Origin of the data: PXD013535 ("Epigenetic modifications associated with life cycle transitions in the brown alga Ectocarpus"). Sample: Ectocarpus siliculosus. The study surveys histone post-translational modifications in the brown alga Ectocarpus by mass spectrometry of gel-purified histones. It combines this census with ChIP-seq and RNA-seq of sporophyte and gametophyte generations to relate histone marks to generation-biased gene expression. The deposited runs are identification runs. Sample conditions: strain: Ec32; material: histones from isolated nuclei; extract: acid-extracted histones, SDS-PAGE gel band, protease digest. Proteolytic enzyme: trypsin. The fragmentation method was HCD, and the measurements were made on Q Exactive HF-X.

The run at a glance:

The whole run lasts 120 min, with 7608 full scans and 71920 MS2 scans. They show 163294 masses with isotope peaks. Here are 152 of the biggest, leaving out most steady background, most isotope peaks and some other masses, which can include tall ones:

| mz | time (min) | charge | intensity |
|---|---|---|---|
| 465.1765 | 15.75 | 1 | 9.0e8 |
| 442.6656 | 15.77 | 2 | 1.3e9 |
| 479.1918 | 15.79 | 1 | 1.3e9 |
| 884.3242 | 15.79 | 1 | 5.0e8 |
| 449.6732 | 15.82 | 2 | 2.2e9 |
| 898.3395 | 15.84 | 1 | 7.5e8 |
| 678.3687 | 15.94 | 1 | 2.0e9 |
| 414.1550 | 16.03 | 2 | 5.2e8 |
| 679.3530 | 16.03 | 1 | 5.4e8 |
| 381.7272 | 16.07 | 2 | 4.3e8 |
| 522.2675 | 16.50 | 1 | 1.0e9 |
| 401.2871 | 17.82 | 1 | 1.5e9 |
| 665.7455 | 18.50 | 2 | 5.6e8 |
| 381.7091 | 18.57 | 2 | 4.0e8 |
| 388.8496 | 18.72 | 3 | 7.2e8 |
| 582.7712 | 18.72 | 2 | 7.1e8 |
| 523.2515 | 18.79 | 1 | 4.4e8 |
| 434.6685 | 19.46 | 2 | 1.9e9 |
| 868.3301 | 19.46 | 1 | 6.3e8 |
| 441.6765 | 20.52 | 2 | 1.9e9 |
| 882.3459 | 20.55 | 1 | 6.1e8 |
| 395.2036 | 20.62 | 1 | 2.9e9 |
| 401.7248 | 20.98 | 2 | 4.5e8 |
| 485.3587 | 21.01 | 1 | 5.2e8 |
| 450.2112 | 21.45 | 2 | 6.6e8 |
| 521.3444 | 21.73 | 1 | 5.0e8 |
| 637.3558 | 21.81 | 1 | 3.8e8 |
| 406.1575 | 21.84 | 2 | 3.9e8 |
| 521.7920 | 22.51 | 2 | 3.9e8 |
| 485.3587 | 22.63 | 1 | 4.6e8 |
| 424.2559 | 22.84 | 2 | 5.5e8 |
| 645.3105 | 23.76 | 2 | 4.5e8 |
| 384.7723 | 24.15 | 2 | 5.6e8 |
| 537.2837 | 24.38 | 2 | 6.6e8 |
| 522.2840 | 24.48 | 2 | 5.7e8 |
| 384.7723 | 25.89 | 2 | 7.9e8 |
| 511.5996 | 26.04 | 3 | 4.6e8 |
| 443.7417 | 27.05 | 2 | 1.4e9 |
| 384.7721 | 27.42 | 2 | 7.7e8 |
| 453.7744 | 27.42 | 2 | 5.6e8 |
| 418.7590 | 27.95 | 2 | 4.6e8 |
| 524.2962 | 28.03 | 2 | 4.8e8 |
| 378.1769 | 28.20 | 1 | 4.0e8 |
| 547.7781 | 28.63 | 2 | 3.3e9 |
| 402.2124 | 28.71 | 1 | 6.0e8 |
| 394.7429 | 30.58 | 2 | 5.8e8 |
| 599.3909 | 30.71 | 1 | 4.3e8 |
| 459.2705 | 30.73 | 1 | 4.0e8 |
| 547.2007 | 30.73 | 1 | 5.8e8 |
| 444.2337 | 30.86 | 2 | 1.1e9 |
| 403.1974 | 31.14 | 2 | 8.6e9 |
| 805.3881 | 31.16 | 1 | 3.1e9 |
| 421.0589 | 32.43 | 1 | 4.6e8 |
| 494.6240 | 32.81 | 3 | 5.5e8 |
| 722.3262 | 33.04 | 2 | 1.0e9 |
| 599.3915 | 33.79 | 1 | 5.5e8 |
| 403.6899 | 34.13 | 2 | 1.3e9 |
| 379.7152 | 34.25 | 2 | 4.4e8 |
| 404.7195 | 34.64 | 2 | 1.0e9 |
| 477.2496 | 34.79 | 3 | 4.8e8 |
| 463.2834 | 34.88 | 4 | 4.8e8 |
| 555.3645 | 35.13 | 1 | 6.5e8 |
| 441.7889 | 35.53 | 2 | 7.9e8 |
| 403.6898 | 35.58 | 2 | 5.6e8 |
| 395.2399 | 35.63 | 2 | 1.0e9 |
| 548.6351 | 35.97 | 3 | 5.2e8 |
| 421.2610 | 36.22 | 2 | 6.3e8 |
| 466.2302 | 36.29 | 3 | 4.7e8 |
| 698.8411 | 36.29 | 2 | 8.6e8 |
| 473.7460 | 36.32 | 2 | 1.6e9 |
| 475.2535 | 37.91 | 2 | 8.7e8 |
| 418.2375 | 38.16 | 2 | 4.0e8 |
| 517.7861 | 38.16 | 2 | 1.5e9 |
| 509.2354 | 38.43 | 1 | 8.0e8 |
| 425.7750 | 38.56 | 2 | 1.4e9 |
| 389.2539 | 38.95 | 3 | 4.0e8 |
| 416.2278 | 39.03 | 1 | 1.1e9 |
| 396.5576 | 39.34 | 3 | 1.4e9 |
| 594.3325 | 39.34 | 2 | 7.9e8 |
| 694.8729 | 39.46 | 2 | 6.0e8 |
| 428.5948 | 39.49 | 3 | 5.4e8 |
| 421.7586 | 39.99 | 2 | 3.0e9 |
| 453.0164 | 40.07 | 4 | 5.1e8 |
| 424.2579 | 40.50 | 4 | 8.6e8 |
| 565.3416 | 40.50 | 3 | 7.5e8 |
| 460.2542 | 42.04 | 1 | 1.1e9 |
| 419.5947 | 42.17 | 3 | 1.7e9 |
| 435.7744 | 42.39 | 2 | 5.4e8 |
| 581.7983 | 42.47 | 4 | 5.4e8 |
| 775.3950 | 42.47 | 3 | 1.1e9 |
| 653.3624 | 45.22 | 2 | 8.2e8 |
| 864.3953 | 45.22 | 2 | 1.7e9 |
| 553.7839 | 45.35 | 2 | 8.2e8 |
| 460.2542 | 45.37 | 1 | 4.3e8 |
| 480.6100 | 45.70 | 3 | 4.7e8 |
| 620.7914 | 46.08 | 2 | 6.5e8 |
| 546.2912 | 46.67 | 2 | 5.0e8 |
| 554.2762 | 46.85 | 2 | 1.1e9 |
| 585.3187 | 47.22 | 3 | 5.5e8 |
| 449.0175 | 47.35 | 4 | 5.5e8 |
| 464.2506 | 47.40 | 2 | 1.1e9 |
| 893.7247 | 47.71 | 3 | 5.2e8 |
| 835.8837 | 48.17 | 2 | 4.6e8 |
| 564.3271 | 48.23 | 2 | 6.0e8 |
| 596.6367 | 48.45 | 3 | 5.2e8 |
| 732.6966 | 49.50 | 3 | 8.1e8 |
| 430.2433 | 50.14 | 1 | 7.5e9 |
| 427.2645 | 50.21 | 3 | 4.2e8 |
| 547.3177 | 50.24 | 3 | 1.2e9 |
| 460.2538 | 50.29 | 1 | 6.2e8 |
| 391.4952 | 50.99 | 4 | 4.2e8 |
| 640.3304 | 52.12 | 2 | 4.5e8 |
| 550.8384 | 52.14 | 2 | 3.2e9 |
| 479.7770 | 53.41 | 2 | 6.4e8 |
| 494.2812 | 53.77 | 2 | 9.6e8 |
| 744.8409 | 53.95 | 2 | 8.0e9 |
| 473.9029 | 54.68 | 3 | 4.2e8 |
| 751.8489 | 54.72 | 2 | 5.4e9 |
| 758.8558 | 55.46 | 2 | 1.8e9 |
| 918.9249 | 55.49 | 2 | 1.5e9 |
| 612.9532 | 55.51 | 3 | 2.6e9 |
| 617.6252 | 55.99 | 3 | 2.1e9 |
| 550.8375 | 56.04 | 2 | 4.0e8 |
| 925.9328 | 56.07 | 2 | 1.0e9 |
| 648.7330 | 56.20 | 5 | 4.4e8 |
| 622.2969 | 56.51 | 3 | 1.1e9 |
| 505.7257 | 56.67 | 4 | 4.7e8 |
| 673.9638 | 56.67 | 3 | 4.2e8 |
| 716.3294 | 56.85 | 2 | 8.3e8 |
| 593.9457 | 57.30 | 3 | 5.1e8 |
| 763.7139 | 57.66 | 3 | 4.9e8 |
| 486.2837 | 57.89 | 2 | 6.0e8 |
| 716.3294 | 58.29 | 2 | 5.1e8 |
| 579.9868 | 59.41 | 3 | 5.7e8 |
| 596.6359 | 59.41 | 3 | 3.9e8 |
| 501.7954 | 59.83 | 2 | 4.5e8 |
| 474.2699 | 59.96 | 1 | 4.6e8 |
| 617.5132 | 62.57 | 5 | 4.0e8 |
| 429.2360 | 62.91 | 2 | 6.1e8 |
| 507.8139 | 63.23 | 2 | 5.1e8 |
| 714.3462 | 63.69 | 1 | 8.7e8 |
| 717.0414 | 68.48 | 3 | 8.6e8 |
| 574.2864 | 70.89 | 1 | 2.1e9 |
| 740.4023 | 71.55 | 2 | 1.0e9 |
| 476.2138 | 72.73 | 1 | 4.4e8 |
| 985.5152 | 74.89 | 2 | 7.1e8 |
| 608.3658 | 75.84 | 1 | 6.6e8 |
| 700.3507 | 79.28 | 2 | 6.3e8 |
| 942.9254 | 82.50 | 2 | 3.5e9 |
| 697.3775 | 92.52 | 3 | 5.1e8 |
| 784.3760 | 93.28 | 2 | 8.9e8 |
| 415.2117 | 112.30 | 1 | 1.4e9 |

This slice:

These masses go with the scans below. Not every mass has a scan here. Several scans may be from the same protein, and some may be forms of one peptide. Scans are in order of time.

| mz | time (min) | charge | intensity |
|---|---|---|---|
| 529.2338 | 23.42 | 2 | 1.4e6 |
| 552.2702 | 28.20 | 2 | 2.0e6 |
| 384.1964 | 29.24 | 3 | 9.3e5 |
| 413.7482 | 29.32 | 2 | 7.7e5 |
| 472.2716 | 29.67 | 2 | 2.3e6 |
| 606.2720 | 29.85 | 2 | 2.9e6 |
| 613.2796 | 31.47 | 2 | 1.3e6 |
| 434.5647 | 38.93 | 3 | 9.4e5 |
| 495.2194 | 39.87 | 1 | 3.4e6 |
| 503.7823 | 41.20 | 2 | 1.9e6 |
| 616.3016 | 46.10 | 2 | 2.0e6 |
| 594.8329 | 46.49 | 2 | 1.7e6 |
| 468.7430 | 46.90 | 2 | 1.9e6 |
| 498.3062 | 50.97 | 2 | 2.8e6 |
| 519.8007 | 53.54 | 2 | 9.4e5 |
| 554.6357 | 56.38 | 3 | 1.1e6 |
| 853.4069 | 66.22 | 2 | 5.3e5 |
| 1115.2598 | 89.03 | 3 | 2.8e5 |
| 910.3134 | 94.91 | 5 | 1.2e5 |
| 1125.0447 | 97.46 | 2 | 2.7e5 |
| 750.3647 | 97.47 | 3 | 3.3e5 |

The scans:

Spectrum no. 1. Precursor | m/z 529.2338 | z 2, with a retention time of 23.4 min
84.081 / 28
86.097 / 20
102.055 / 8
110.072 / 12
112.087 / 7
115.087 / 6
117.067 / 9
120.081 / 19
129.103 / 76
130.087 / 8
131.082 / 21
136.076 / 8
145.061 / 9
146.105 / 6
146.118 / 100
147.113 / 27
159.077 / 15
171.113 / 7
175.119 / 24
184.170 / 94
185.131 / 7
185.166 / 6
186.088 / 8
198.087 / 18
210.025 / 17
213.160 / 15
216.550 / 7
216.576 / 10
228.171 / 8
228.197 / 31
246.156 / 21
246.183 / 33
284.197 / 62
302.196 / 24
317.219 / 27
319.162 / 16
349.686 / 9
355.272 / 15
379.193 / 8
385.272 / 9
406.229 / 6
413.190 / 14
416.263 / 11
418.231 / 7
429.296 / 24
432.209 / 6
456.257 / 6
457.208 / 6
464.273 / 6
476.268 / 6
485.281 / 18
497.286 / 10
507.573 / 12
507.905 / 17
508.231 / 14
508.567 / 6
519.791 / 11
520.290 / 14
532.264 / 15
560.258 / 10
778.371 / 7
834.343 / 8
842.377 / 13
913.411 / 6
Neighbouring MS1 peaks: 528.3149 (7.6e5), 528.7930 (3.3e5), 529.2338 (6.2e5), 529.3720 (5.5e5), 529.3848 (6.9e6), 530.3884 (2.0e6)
Candidate: GSAGGYM(+15.99)VKGD, probability 0.60
Fragment assignments: {"319.162": "y3", "418.231": "y4", "842.377": "y8", "913.411": "y9", "457.208": "y9(2+)", "145.061": "b2", "778.371": "y8-CH4SO", "198.087": "b3-H2O", "117.067": "a2", "84.081": "imm K-NH3", "136.076": "imm Y"}

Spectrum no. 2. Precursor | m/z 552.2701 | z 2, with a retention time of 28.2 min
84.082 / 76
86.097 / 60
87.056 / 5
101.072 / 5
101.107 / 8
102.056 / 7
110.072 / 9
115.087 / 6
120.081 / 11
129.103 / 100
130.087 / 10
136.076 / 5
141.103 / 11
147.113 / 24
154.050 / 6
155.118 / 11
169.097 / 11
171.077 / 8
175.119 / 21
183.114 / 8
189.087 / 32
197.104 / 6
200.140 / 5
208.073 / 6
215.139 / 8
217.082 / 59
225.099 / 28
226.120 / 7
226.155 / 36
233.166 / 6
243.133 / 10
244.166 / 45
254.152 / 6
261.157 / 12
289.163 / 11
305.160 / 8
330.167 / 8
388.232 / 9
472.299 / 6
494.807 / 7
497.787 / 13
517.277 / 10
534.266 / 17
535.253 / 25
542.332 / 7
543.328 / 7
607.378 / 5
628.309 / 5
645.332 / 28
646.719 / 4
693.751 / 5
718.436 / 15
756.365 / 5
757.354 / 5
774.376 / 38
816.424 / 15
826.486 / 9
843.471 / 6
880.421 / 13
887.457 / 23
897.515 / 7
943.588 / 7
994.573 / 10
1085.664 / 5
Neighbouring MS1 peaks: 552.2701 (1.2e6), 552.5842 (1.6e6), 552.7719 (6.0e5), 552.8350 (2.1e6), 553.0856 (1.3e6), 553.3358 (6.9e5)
Candidate: TDLQDLENR, probability 0.45
Fragment assignments: {"175.119": "y1", "289.163": "y2", "774.376": "y6", "887.457": "y7", "217.082": "b2", "330.167": "b3", "628.309": "y5-H2O", "756.365": "y6-H2O", "757.354": "y6-NH3", "189.087": "a2", "86.097": "imm L/I", "87.056": "imm N", "101.072": "imm Q", "102.056": "imm E"}
Likely co-fragmented peptide: KAAPKPRPAAPKPAGNIANLPK [z=4] - y1 147.113, b2 200.140, y2 244.166, y5 542.332, y9 897.515, y10 994.573, b11 1085.664

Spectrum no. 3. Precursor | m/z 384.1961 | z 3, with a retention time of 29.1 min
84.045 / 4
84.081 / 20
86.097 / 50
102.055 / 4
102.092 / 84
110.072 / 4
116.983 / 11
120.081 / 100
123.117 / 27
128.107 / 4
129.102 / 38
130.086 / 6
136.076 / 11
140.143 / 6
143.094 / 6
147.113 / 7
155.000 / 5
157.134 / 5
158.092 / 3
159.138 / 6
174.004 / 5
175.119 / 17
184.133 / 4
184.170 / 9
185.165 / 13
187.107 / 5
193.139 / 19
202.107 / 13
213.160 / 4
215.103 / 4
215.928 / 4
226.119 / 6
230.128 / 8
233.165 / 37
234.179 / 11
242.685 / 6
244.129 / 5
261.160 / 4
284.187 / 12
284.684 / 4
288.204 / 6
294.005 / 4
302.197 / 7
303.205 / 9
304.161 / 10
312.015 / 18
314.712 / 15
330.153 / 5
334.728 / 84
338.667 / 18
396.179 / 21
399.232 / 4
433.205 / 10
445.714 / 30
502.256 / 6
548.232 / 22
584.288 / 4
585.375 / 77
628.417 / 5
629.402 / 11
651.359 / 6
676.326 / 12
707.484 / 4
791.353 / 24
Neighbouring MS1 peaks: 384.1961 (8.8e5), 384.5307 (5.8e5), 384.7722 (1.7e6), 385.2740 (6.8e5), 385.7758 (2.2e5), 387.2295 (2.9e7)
Candidate: FIVDKDEER, probability 0.99
Fragment assignments: {"175.119": "y1", "304.161": "y2", "433.205": "y3", "548.232": "y4", "676.326": "y5", "338.667": "y5(2+)", "791.353": "y6", "396.179": "y6(2+)", "445.714": "y7(2+)", "502.256": "y8(2+)", "261.160": "b2", "158.092": "y1-NH3", "330.153": "y5-NH3(2+)", "233.165": "a2", "84.045": "imm E-H2O", "84.081": "imm K-NH3", "86.097": "imm L/I", "102.055": "imm E", "120.081": "imm F"}

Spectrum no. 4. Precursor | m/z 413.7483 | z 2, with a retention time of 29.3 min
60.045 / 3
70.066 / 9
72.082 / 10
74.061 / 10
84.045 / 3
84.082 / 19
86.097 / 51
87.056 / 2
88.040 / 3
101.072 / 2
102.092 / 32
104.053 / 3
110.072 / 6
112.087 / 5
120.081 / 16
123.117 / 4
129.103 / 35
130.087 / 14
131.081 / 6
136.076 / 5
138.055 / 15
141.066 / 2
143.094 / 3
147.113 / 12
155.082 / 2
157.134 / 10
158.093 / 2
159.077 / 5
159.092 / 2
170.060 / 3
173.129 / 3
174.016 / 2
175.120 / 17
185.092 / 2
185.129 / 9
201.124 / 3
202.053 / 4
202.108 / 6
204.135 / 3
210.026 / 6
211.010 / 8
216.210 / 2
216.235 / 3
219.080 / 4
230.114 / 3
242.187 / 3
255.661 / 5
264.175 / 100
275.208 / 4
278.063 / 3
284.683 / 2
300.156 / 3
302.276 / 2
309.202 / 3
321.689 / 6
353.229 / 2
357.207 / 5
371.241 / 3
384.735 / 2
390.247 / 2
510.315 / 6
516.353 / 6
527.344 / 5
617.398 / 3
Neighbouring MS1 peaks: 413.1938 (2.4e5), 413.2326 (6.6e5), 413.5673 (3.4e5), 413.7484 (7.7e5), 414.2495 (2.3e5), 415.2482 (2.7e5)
Candidate: ALDRVPR, probability 0.70
Fragment assignments: {"175.120": "y1", "371.241": "y3", "527.344": "y4", "264.175": "y4(2+)", "321.689": "y5(2+)", "185.129": "b2", "300.156": "b3", "158.093": "y1-NH3", "353.229": "y3-H2O", "510.315": "y4-NH3", "255.661": "y4-NH3(2+)", "157.134": "a2", "70.066": "imm P", "72.082": "imm V", "86.097": "imm L/I", "88.040": "imm D", "112.087": "imm R-NH3"}

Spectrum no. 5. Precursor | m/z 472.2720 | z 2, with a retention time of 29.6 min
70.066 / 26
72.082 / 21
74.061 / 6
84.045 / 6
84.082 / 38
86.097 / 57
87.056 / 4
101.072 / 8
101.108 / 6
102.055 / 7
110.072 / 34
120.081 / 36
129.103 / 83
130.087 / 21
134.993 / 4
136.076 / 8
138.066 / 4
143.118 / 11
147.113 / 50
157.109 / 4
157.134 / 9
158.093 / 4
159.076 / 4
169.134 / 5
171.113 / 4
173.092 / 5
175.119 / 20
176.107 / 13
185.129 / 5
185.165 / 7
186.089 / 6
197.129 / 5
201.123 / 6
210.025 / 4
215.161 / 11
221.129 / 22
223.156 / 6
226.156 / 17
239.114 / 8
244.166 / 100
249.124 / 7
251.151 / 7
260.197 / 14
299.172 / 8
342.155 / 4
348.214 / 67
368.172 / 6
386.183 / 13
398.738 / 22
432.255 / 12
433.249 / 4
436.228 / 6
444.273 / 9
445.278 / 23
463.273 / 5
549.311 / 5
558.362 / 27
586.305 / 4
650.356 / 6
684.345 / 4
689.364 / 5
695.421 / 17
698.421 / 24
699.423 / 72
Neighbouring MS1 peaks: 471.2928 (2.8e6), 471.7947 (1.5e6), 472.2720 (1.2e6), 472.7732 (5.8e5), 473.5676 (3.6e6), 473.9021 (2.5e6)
Candidate: FTHLGQLK, probability 0.98
Fragment assignments: {"147.113": "y1", "260.197": "y2", "445.278": "y4", "558.362": "y5", "695.421": "y6", "348.214": "y6(2+)", "398.738": "y7(2+)", "249.124": "b2", "386.183": "b3", "684.345": "b6", "129.103": "y1-H2O", "130.087": "y1-NH3", "368.172": "b3-H2O", "221.129": "a2", "299.172": "internal-LGQ", "436.228": "internal-HLGQ", "74.061": "imm T", "84.045": "imm Q-NH3", "84.082": "imm K-NH3", "86.097": "imm L/I", "101.072": "imm Q", "101.108": "imm K", "110.072": "imm H", "120.081": "imm F"}

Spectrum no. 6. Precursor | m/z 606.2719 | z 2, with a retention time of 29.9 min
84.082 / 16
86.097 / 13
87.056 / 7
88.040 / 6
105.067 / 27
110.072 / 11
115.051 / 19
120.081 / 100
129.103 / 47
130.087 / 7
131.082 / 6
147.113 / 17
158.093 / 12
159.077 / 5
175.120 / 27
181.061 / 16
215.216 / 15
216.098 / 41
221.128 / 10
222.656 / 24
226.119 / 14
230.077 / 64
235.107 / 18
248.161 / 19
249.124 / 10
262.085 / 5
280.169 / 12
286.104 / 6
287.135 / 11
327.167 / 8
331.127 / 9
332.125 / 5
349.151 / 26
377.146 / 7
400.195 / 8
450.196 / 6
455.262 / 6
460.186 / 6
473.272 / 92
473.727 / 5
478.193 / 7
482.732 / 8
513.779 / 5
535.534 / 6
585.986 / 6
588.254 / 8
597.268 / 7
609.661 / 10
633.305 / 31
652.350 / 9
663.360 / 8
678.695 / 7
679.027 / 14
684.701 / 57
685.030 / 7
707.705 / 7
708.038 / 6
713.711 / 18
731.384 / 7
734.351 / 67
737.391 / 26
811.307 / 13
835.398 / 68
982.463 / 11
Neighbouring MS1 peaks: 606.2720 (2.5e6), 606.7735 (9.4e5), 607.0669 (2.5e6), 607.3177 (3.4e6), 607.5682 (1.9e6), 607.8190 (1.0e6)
Candidate: GGDFTTC(+57.02)PGATK, probability 0.99
Fragment assignments: {"147.113": "y1", "248.161": "y2", "473.272": "y5", "633.305": "y6", "734.351": "y7", "835.398": "y8", "982.463": "y9", "115.051": "b2", "230.077": "b3", "377.146": "b4", "478.193": "b5", "129.103": "y1-H2O", "130.087": "y1-NH3", "455.262": "y5-H2O", "482.732": "y9-H2O(2+)", "460.186": "b5-H2O", "87.056": "a2", "349.151": "a4", "450.196": "a5", "597.268": "parent-H2O(2+)", "221.128": "internal-FT-CO", "226.119": "internal-PGA", "249.124": "internal-FT", "262.085": "internal-TC(+57.02)", "327.167": "internal-PGAT", "84.082": "imm K-NH3", "88.040": "imm D", "120.081": "imm F"}

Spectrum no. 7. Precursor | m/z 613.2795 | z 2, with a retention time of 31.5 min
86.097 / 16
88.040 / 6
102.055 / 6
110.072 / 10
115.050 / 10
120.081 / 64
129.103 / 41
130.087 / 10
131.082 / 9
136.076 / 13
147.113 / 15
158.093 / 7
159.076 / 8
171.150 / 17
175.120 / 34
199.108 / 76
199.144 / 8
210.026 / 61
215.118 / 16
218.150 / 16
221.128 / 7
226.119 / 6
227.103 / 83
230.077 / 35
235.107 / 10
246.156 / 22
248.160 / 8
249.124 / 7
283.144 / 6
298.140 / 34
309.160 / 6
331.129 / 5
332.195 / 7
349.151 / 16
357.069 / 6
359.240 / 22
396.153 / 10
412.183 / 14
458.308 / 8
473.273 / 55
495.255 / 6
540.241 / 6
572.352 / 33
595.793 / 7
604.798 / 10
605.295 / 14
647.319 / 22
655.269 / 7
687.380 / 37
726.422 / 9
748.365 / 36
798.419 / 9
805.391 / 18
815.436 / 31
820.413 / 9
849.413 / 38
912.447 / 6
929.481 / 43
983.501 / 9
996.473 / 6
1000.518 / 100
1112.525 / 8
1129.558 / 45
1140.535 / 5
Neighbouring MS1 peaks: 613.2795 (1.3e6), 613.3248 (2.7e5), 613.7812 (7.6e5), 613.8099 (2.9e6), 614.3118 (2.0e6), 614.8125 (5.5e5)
Against scan 6, this peptide measures about 14.02 Da heavier. The peaks in common include that scan's b2, b3, y1, y2 and y5. Shifted by that mass: scan 6's y6 to 647.319, y7 to 748.365, y8 to 849.413.
Candidate: GGDFTTC(+71.04)PGATK, probability 0.90
Fragment assignments: {"147.113": "y1", "248.160": "y2", "473.273": "y5", "647.319": "y6", "748.365": "y7", "849.413": "y8", "115.050": "b2", "230.077": "b3", "129.103": "y1-H2O", "130.087": "y1-NH3", "226.119": "internal-PGA", "88.040": "imm D", "120.081": "imm F"}

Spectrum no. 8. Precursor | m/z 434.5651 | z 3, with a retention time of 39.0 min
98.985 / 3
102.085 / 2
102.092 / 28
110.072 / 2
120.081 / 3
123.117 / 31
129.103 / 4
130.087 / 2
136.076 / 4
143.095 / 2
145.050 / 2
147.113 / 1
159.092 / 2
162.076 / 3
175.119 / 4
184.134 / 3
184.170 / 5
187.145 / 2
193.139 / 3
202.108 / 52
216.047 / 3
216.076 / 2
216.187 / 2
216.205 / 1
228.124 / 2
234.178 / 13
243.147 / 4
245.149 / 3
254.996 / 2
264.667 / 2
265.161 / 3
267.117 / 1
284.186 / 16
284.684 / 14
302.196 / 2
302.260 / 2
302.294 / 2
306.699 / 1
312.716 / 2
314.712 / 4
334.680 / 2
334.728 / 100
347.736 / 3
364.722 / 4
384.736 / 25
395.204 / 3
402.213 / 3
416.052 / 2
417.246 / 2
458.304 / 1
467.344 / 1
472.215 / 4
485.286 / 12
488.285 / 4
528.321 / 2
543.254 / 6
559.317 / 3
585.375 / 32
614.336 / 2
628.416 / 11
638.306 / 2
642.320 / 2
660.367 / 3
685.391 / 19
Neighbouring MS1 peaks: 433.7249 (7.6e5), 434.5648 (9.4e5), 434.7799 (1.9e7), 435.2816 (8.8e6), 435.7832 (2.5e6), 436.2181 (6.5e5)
Candidate: READAVTAALER, probability 0.90
Fragment assignments: {"175.119": "y1", "417.246": "y3", "488.285": "y4", "559.317": "y5", "660.367": "y6", "472.215": "b4", "543.254": "b5", "642.320": "b6"}

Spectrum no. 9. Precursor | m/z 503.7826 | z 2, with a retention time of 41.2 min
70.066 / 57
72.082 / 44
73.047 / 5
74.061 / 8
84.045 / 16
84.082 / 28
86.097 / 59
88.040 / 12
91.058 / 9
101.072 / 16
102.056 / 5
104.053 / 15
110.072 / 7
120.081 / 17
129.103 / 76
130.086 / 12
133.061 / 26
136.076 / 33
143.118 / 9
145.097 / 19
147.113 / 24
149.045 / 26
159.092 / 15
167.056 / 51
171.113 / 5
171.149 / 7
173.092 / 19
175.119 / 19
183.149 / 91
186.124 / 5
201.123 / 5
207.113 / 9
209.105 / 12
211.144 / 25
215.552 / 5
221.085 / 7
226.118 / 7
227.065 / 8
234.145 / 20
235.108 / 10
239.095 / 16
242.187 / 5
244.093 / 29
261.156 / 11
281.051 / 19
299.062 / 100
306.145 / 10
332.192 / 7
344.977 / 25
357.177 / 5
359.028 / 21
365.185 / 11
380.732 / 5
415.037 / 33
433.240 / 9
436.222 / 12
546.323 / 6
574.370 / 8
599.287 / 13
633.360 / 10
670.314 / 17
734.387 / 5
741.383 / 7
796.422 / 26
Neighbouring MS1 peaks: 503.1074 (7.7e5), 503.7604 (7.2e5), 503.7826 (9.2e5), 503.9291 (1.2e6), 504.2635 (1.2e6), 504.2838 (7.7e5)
Candidate: PIYSLTANK, probability 0.98
Fragment assignments: {"147.113": "y1", "261.156": "y2", "332.192": "y3", "433.240": "y4", "546.323": "y5", "633.360": "y6", "796.422": "y7", "211.144": "b2", "129.103": "y1-H2O", "130.086": "y1-NH3", "183.149": "a2", "70.066": "imm P", "74.061": "imm T", "84.082": "imm K-NH3", "86.097": "imm L/I", "136.076": "imm Y"}

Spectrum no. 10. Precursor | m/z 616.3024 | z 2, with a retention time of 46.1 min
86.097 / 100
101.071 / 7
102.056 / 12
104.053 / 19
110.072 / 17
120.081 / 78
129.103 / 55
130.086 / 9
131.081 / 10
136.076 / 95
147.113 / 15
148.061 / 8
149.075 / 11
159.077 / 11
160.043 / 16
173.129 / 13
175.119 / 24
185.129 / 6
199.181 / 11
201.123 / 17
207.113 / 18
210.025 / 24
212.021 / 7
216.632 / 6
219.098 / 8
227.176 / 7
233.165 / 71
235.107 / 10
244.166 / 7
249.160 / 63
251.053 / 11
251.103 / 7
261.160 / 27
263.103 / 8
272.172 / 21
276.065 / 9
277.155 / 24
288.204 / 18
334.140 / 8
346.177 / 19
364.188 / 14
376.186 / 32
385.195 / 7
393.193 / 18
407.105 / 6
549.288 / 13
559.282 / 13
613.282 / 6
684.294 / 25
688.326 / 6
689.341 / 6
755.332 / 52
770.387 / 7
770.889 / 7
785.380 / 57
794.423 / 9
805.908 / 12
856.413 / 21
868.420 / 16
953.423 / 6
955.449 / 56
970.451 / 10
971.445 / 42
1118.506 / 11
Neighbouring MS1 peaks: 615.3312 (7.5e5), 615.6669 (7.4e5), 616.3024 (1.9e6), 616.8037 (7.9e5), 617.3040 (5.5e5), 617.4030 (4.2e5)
Candidate: LFDAPEGTEPR, probability 0.99
Fragment assignments: {"175.119": "y1", "272.172": "y2", "559.282": "y5", "688.326": "y6", "785.380": "y7", "393.193": "y7(2+)", "856.413": "y8", "971.445": "y9", "1118.506": "y10", "261.160": "b2", "376.186": "b3", "233.165": "a2", "334.140": "internal-FDA", "86.097": "imm L/I", "102.056": "imm E", "120.081": "imm F"}

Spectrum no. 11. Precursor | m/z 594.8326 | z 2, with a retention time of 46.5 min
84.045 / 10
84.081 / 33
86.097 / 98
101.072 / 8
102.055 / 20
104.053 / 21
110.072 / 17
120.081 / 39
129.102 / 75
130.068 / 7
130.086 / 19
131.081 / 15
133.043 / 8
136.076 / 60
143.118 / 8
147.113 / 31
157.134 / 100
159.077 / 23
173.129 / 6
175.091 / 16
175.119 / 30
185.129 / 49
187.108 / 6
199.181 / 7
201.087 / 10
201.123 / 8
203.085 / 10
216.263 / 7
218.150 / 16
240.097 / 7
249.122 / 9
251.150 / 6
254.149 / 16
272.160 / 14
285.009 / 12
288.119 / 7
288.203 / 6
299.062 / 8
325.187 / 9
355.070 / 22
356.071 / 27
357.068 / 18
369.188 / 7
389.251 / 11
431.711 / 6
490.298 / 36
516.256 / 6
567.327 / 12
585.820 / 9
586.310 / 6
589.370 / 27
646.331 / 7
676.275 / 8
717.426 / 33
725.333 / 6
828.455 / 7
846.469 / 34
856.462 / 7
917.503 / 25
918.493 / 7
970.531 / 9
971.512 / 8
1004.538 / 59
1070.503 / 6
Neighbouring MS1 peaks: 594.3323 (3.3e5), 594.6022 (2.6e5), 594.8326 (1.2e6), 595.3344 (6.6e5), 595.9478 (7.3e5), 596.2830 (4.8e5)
Candidate: ALSAEQVTTLR, probability 0.99
Fragment assignments: {"175.119": "y1", "288.203": "y2", "389.251": "y3", "490.298": "y4", "589.370": "y5", "717.426": "y6", "846.469": "y7", "917.503": "y8", "1004.538": "y9", "185.129": "b2", "272.160": "b3", "828.455": "y7-H2O", "254.149": "b3-H2O", "325.187": "b4-H2O", "157.134": "a2", "131.081": "internal-SA-CO", "159.077": "internal-SA", "173.129": "internal-LS-CO", "201.087": "internal-AE", "201.123": "internal-LS", "288.119": "internal-SAE", "84.045": "imm E-H2O", "86.097": "imm L/I", "101.072": "imm Q", "102.055": "imm E"}

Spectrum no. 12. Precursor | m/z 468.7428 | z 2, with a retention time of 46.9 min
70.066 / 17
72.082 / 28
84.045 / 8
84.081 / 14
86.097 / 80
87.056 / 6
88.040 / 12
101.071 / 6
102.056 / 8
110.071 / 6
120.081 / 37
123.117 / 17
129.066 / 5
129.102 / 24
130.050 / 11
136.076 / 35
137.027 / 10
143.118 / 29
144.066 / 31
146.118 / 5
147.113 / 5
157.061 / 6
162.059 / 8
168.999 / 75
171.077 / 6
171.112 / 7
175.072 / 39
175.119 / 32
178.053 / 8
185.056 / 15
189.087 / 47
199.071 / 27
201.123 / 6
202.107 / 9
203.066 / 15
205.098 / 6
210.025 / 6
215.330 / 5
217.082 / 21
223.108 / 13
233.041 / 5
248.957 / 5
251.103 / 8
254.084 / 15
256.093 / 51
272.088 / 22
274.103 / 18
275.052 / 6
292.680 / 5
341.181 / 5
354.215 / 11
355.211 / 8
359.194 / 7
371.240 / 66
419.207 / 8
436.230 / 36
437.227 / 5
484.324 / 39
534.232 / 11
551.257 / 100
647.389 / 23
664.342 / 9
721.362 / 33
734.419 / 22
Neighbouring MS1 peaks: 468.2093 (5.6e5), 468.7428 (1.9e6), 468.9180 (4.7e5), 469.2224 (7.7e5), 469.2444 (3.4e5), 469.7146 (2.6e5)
Candidate: DSSYLPVR, probability 0.99
Fragment assignments: {"175.119": "y1", "371.240": "y3", "484.324": "y4", "647.389": "y5", "734.419": "y6", "203.066": "b2", "354.215": "y3-NH3", "185.056": "b2-H2O", "272.088": "b3-H2O", "88.040": "a1", "175.072": "a2", "70.066": "imm P", "72.082": "imm V", "86.097": "imm L/I", "136.076": "imm Y"}

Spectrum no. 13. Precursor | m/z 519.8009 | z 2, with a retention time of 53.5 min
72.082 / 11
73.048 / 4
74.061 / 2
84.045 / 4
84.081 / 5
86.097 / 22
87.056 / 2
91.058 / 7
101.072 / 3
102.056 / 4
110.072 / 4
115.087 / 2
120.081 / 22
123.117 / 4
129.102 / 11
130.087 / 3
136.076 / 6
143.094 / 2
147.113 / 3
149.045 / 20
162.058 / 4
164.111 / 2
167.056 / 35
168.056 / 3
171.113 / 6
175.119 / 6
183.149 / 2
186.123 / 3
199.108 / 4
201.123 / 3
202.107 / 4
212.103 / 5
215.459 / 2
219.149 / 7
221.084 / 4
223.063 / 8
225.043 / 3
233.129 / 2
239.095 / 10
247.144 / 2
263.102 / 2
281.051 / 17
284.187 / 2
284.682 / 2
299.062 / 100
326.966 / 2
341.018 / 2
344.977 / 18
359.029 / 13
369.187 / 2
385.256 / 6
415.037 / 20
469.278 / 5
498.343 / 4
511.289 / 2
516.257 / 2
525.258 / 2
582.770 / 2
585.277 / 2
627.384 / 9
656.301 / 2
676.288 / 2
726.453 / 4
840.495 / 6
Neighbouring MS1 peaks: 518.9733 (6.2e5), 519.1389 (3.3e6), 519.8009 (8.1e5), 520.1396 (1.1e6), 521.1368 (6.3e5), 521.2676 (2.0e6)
Candidate: TPNVEIPLR, probability 0.99
Fragment assignments: {"175.119": "y1", "385.256": "y3", "498.343": "y4", "627.384": "y5", "726.453": "y6", "840.495": "y7", "469.278": "y8(2+)", "199.108": "b2", "74.061": "a1", "171.113": "a2", "511.289": "parent-NH3(2+)", "72.082": "imm V", "84.045": "imm E-H2O", "86.097": "imm L/I", "87.056": "imm N", "102.056": "imm E"}

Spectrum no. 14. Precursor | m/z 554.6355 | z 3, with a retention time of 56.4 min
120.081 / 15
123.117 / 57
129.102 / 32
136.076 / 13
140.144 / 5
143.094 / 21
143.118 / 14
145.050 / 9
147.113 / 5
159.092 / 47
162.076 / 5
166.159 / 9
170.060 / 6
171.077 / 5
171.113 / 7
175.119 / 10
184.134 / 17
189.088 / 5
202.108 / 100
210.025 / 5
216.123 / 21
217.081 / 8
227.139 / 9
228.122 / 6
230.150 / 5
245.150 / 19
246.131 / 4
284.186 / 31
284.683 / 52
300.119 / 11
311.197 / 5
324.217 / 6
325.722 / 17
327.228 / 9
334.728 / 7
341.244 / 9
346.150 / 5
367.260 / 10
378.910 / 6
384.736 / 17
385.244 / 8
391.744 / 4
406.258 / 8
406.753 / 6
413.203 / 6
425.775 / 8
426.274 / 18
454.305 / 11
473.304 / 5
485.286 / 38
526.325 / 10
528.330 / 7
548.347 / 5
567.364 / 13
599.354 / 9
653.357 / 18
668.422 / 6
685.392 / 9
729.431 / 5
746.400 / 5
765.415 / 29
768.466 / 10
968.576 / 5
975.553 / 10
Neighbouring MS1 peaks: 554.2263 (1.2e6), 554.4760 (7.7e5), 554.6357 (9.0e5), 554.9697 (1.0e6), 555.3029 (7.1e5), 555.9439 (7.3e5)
Candidate: AVWPSDLKPVAWHR, probability 0.90
Fragment assignments: {"175.119": "y1", "765.415": "y6", "653.357": "y11(2+)", "746.400": "y12(2+)", "171.113": "b2", "143.118": "a2", "159.092": "imm W"}

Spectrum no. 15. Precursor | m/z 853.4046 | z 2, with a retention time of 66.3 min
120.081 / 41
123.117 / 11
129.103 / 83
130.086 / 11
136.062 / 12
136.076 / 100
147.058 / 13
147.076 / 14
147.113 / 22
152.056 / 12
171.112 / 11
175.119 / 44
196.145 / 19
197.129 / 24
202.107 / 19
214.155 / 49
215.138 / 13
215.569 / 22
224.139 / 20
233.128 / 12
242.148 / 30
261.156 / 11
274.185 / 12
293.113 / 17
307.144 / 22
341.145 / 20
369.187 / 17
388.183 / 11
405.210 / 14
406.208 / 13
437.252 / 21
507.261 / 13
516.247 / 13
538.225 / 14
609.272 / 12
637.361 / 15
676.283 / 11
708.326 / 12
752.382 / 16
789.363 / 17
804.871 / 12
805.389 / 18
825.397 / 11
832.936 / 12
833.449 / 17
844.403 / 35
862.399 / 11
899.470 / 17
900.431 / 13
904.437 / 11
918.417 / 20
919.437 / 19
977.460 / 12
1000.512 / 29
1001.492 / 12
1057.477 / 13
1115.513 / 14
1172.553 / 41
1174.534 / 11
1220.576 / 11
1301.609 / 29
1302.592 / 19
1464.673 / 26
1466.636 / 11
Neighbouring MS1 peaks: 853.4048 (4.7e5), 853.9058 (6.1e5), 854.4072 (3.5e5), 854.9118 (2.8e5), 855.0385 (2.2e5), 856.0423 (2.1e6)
Candidate: QLYEGDTFDTVYVR, probability 0.99
Fragment assignments: {"175.119": "y1", "274.185": "y2", "437.252": "y3", "637.361": "y5", "752.382": "y6", "899.470": "y7", "1000.512": "y8", "1172.553": "y10", "1301.609": "y11", "1464.673": "y12", "789.363": "y13(2+)", "242.148": "b2", "405.210": "b3", "224.139": "b2-H2O", "388.183": "b3-NH3", "516.247": "b4-H2O", "214.155": "a2", "844.403": "parent-H2O(2+)", "293.113": "internal-YE", "120.081": "imm F", "136.076": "imm Y"}

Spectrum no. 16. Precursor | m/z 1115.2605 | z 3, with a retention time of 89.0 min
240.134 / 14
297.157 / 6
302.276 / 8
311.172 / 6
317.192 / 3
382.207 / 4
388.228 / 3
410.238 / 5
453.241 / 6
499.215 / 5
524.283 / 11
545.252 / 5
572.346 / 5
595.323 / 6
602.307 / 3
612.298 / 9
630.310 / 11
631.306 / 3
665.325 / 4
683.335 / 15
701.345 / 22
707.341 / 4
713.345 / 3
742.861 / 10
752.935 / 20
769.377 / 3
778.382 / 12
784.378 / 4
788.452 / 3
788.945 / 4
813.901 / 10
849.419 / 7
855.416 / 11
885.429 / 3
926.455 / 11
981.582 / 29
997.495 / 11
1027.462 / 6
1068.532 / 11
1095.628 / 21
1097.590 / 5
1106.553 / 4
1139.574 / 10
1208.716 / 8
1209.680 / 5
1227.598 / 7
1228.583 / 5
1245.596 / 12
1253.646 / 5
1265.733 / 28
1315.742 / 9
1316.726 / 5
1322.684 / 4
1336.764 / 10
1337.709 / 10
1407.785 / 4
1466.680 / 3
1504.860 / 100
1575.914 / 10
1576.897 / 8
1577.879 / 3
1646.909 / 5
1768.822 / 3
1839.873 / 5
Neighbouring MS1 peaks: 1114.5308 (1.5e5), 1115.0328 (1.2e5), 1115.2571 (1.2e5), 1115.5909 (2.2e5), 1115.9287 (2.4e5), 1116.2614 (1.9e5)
Candidate: SVTDGGLAPSSTTAPAAAAAAAPAAGLNPAQIALAAAR, probability 0.90
Fragment assignments: {"317.192": "y3", "388.228": "y4", "572.346": "y6", "981.582": "y10", "1095.628": "y11", "1208.716": "y12", "1265.733": "y13", "1336.764": "y14", "1407.785": "y15", "1504.860": "y16", "752.935": "y16(2+)", "1575.914": "y17", "788.452": "y17(2+)", "1646.909": "y18", "630.310": "b7", "701.345": "b8", "885.429": "b10", "1245.596": "b14", "1839.873": "b22", "499.215": "b6-H2O", "612.298": "b7-H2O", "683.335": "b8-H2O", "1227.598": "b14-H2O", "240.134": "internal-APA", "297.157": "internal-PAQ", "311.172": "internal-APAA", "382.207": "internal-GLNP", "410.238": "internal-PAQI", "524.283": "internal-PAAGLN", "545.252": "internal-PSSTTA"}

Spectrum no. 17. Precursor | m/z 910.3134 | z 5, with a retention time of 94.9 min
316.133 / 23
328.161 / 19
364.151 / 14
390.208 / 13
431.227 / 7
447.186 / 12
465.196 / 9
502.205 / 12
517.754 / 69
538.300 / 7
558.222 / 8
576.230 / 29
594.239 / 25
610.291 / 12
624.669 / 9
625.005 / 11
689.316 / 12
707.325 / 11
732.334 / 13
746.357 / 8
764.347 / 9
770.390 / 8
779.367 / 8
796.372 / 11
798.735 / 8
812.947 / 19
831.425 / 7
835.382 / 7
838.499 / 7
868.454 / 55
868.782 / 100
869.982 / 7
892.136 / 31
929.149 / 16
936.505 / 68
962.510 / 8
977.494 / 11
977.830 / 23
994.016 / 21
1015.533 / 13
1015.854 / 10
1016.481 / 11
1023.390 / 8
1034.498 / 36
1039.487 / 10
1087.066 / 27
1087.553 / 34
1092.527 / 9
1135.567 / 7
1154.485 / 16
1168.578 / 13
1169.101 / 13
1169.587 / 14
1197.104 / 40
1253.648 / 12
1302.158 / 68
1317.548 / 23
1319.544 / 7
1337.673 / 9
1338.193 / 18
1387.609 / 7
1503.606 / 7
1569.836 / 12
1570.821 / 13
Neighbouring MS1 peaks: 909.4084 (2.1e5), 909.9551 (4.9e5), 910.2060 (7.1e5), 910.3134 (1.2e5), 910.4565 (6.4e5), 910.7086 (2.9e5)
Candidate: none found

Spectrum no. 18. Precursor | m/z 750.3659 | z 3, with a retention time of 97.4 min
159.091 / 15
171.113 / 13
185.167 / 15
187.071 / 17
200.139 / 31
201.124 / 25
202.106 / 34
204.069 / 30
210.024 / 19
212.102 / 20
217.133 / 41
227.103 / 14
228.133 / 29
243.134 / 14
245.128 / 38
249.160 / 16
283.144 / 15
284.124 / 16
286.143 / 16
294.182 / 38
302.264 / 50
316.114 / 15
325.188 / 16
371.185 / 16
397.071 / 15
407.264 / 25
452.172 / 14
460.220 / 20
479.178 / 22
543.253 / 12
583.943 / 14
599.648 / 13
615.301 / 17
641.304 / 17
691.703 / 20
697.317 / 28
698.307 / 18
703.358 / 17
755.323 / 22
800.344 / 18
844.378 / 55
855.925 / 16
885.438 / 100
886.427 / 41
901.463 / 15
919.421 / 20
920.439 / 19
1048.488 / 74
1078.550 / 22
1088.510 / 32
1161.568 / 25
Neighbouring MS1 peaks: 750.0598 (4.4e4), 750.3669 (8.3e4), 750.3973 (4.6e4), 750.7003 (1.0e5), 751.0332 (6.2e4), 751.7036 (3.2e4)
Candidate: VQEGPEGFPFLYGEEYIFK, probability 0.90
Fragment assignments: {"294.182": "y2", "407.264": "y3", "885.438": "y7", "1048.488": "y8", "1161.568": "y9", "703.358": "y11(2+)", "228.133": "b2", "697.317": "b7", "844.378": "b8", "1088.510": "b10", "200.139": "a2", "284.124": "internal-EGP", "316.114": "internal-GEE", "479.178": "internal-YGEE"}

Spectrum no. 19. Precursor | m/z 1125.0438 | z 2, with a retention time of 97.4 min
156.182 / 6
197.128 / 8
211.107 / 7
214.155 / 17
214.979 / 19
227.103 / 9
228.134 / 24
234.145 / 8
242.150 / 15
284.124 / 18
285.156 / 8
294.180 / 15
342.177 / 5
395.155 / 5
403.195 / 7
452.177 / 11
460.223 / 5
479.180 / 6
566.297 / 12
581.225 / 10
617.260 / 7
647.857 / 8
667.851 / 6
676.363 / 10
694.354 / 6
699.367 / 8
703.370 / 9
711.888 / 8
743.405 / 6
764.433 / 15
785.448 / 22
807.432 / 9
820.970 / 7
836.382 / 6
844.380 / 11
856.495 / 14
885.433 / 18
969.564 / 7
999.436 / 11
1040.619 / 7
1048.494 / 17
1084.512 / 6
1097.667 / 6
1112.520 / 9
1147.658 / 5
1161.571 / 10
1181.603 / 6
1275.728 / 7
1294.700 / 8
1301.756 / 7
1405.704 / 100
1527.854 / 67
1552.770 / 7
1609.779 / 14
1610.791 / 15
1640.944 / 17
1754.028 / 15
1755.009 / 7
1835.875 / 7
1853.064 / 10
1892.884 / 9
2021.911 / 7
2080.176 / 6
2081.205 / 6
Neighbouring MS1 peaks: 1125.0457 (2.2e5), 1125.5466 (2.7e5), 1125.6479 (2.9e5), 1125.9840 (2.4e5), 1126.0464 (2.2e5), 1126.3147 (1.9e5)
The same neutral mass as scan 18, at another charge and at about the same time. Recurring here: that scan's b2, b8, y2, y7, y8 and y9.
Candidate: VQEGPEGFPFLYGEEYIFK, probability 0.99
Fragment assignments: {"294.180": "y2", "699.367": "y5", "885.433": "y7", "1048.494": "y8", "1161.571": "y9", "1405.704": "y11", "1552.770": "y12", "1609.779": "y13", "1835.875": "y15", "1892.884": "y16", "228.134": "b2", "844.380": "b8", "694.354": "y11-H2O(2+)", "211.107": "b2-NH3", "284.124": "internal-EGP", "1610.791": "y13 iso1"}

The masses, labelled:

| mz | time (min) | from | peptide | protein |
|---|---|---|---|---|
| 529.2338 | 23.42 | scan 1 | GSAGGYM(+15.99)VKGD (uncertain) | Uncharacterized protein (D7G946), if the peptide is right |
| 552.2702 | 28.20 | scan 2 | TDLQDLENR (only a guess) | Uncharacterized protein (D8LCR0), if the peptide is right |
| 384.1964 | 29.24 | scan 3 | FIVDKDEER | Uncharacterized protein (D7G946) |
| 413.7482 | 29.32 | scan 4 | ALDRVPR (uncertain) | Uncharacterized protein (D8LCR0), if the peptide is right |
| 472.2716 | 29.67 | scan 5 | FTHLGQLK | Uncharacterized protein (D7G946) |
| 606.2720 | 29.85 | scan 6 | GGDFTTC(+57.02)PGATK | Uncharacterized protein (D7G946) |
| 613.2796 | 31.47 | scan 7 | GGDFTTC(+71.04)PGATK | Uncharacterized protein (D7G946) |
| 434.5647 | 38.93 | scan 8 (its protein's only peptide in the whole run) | READAVTAALER | Uncharacterized protein (D8LMZ3) (rests on one peptide) |
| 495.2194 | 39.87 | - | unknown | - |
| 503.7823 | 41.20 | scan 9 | PIYSLTANK | Uncharacterized protein (D7G946) |
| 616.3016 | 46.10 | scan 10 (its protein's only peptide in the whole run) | LFDAPEGTEPR | GST (rests on one peptide) |
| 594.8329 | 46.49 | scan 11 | ALSAEQVTTLR | Hsp |
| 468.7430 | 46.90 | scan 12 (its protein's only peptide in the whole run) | DSSYLPVR | MCP (rests on one peptide) |
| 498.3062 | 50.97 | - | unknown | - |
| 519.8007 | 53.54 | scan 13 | TPNVEIPLR | Hsp |
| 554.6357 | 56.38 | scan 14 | AVWPSDLKPVAWHR | Uncharacterized protein (D7G946) |
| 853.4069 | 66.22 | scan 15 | QLYEGDTFDTVYVR | Hsp |
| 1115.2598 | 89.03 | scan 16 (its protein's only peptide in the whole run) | SVTDGGLAPSSTTAPAAAAAAAPAAGLNPAQIALAAAR | Uncharacterized protein (D7FHG0) (rests on one peptide) |
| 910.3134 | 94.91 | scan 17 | unknown | - |
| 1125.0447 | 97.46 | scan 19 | VQEGPEGFPFLYGEEYIFK | Uncharacterized protein (D7G946) |
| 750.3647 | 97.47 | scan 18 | VQEGPEGFPFLYGEEYIFK | Uncharacterized protein (D7G946) |

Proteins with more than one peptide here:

- Scans 3, 5, 6, 7, 9, 14, 18 and 19: 6 peptides of Uncharacterized protein (Esi_0949_0001, D7G946). These scans cover residues 134-145, 152-160, 165-183, 198-205, 217-225 and 283-296 of its 400 residues. Scan 1 may belong here too.
- Scans 11, 13 and 15: 3 peptides of Heat shock protein 40 (Hsp, D7G5P1). These scans cover residues 160-168, 173-186 and 378-388 of its 405 residues.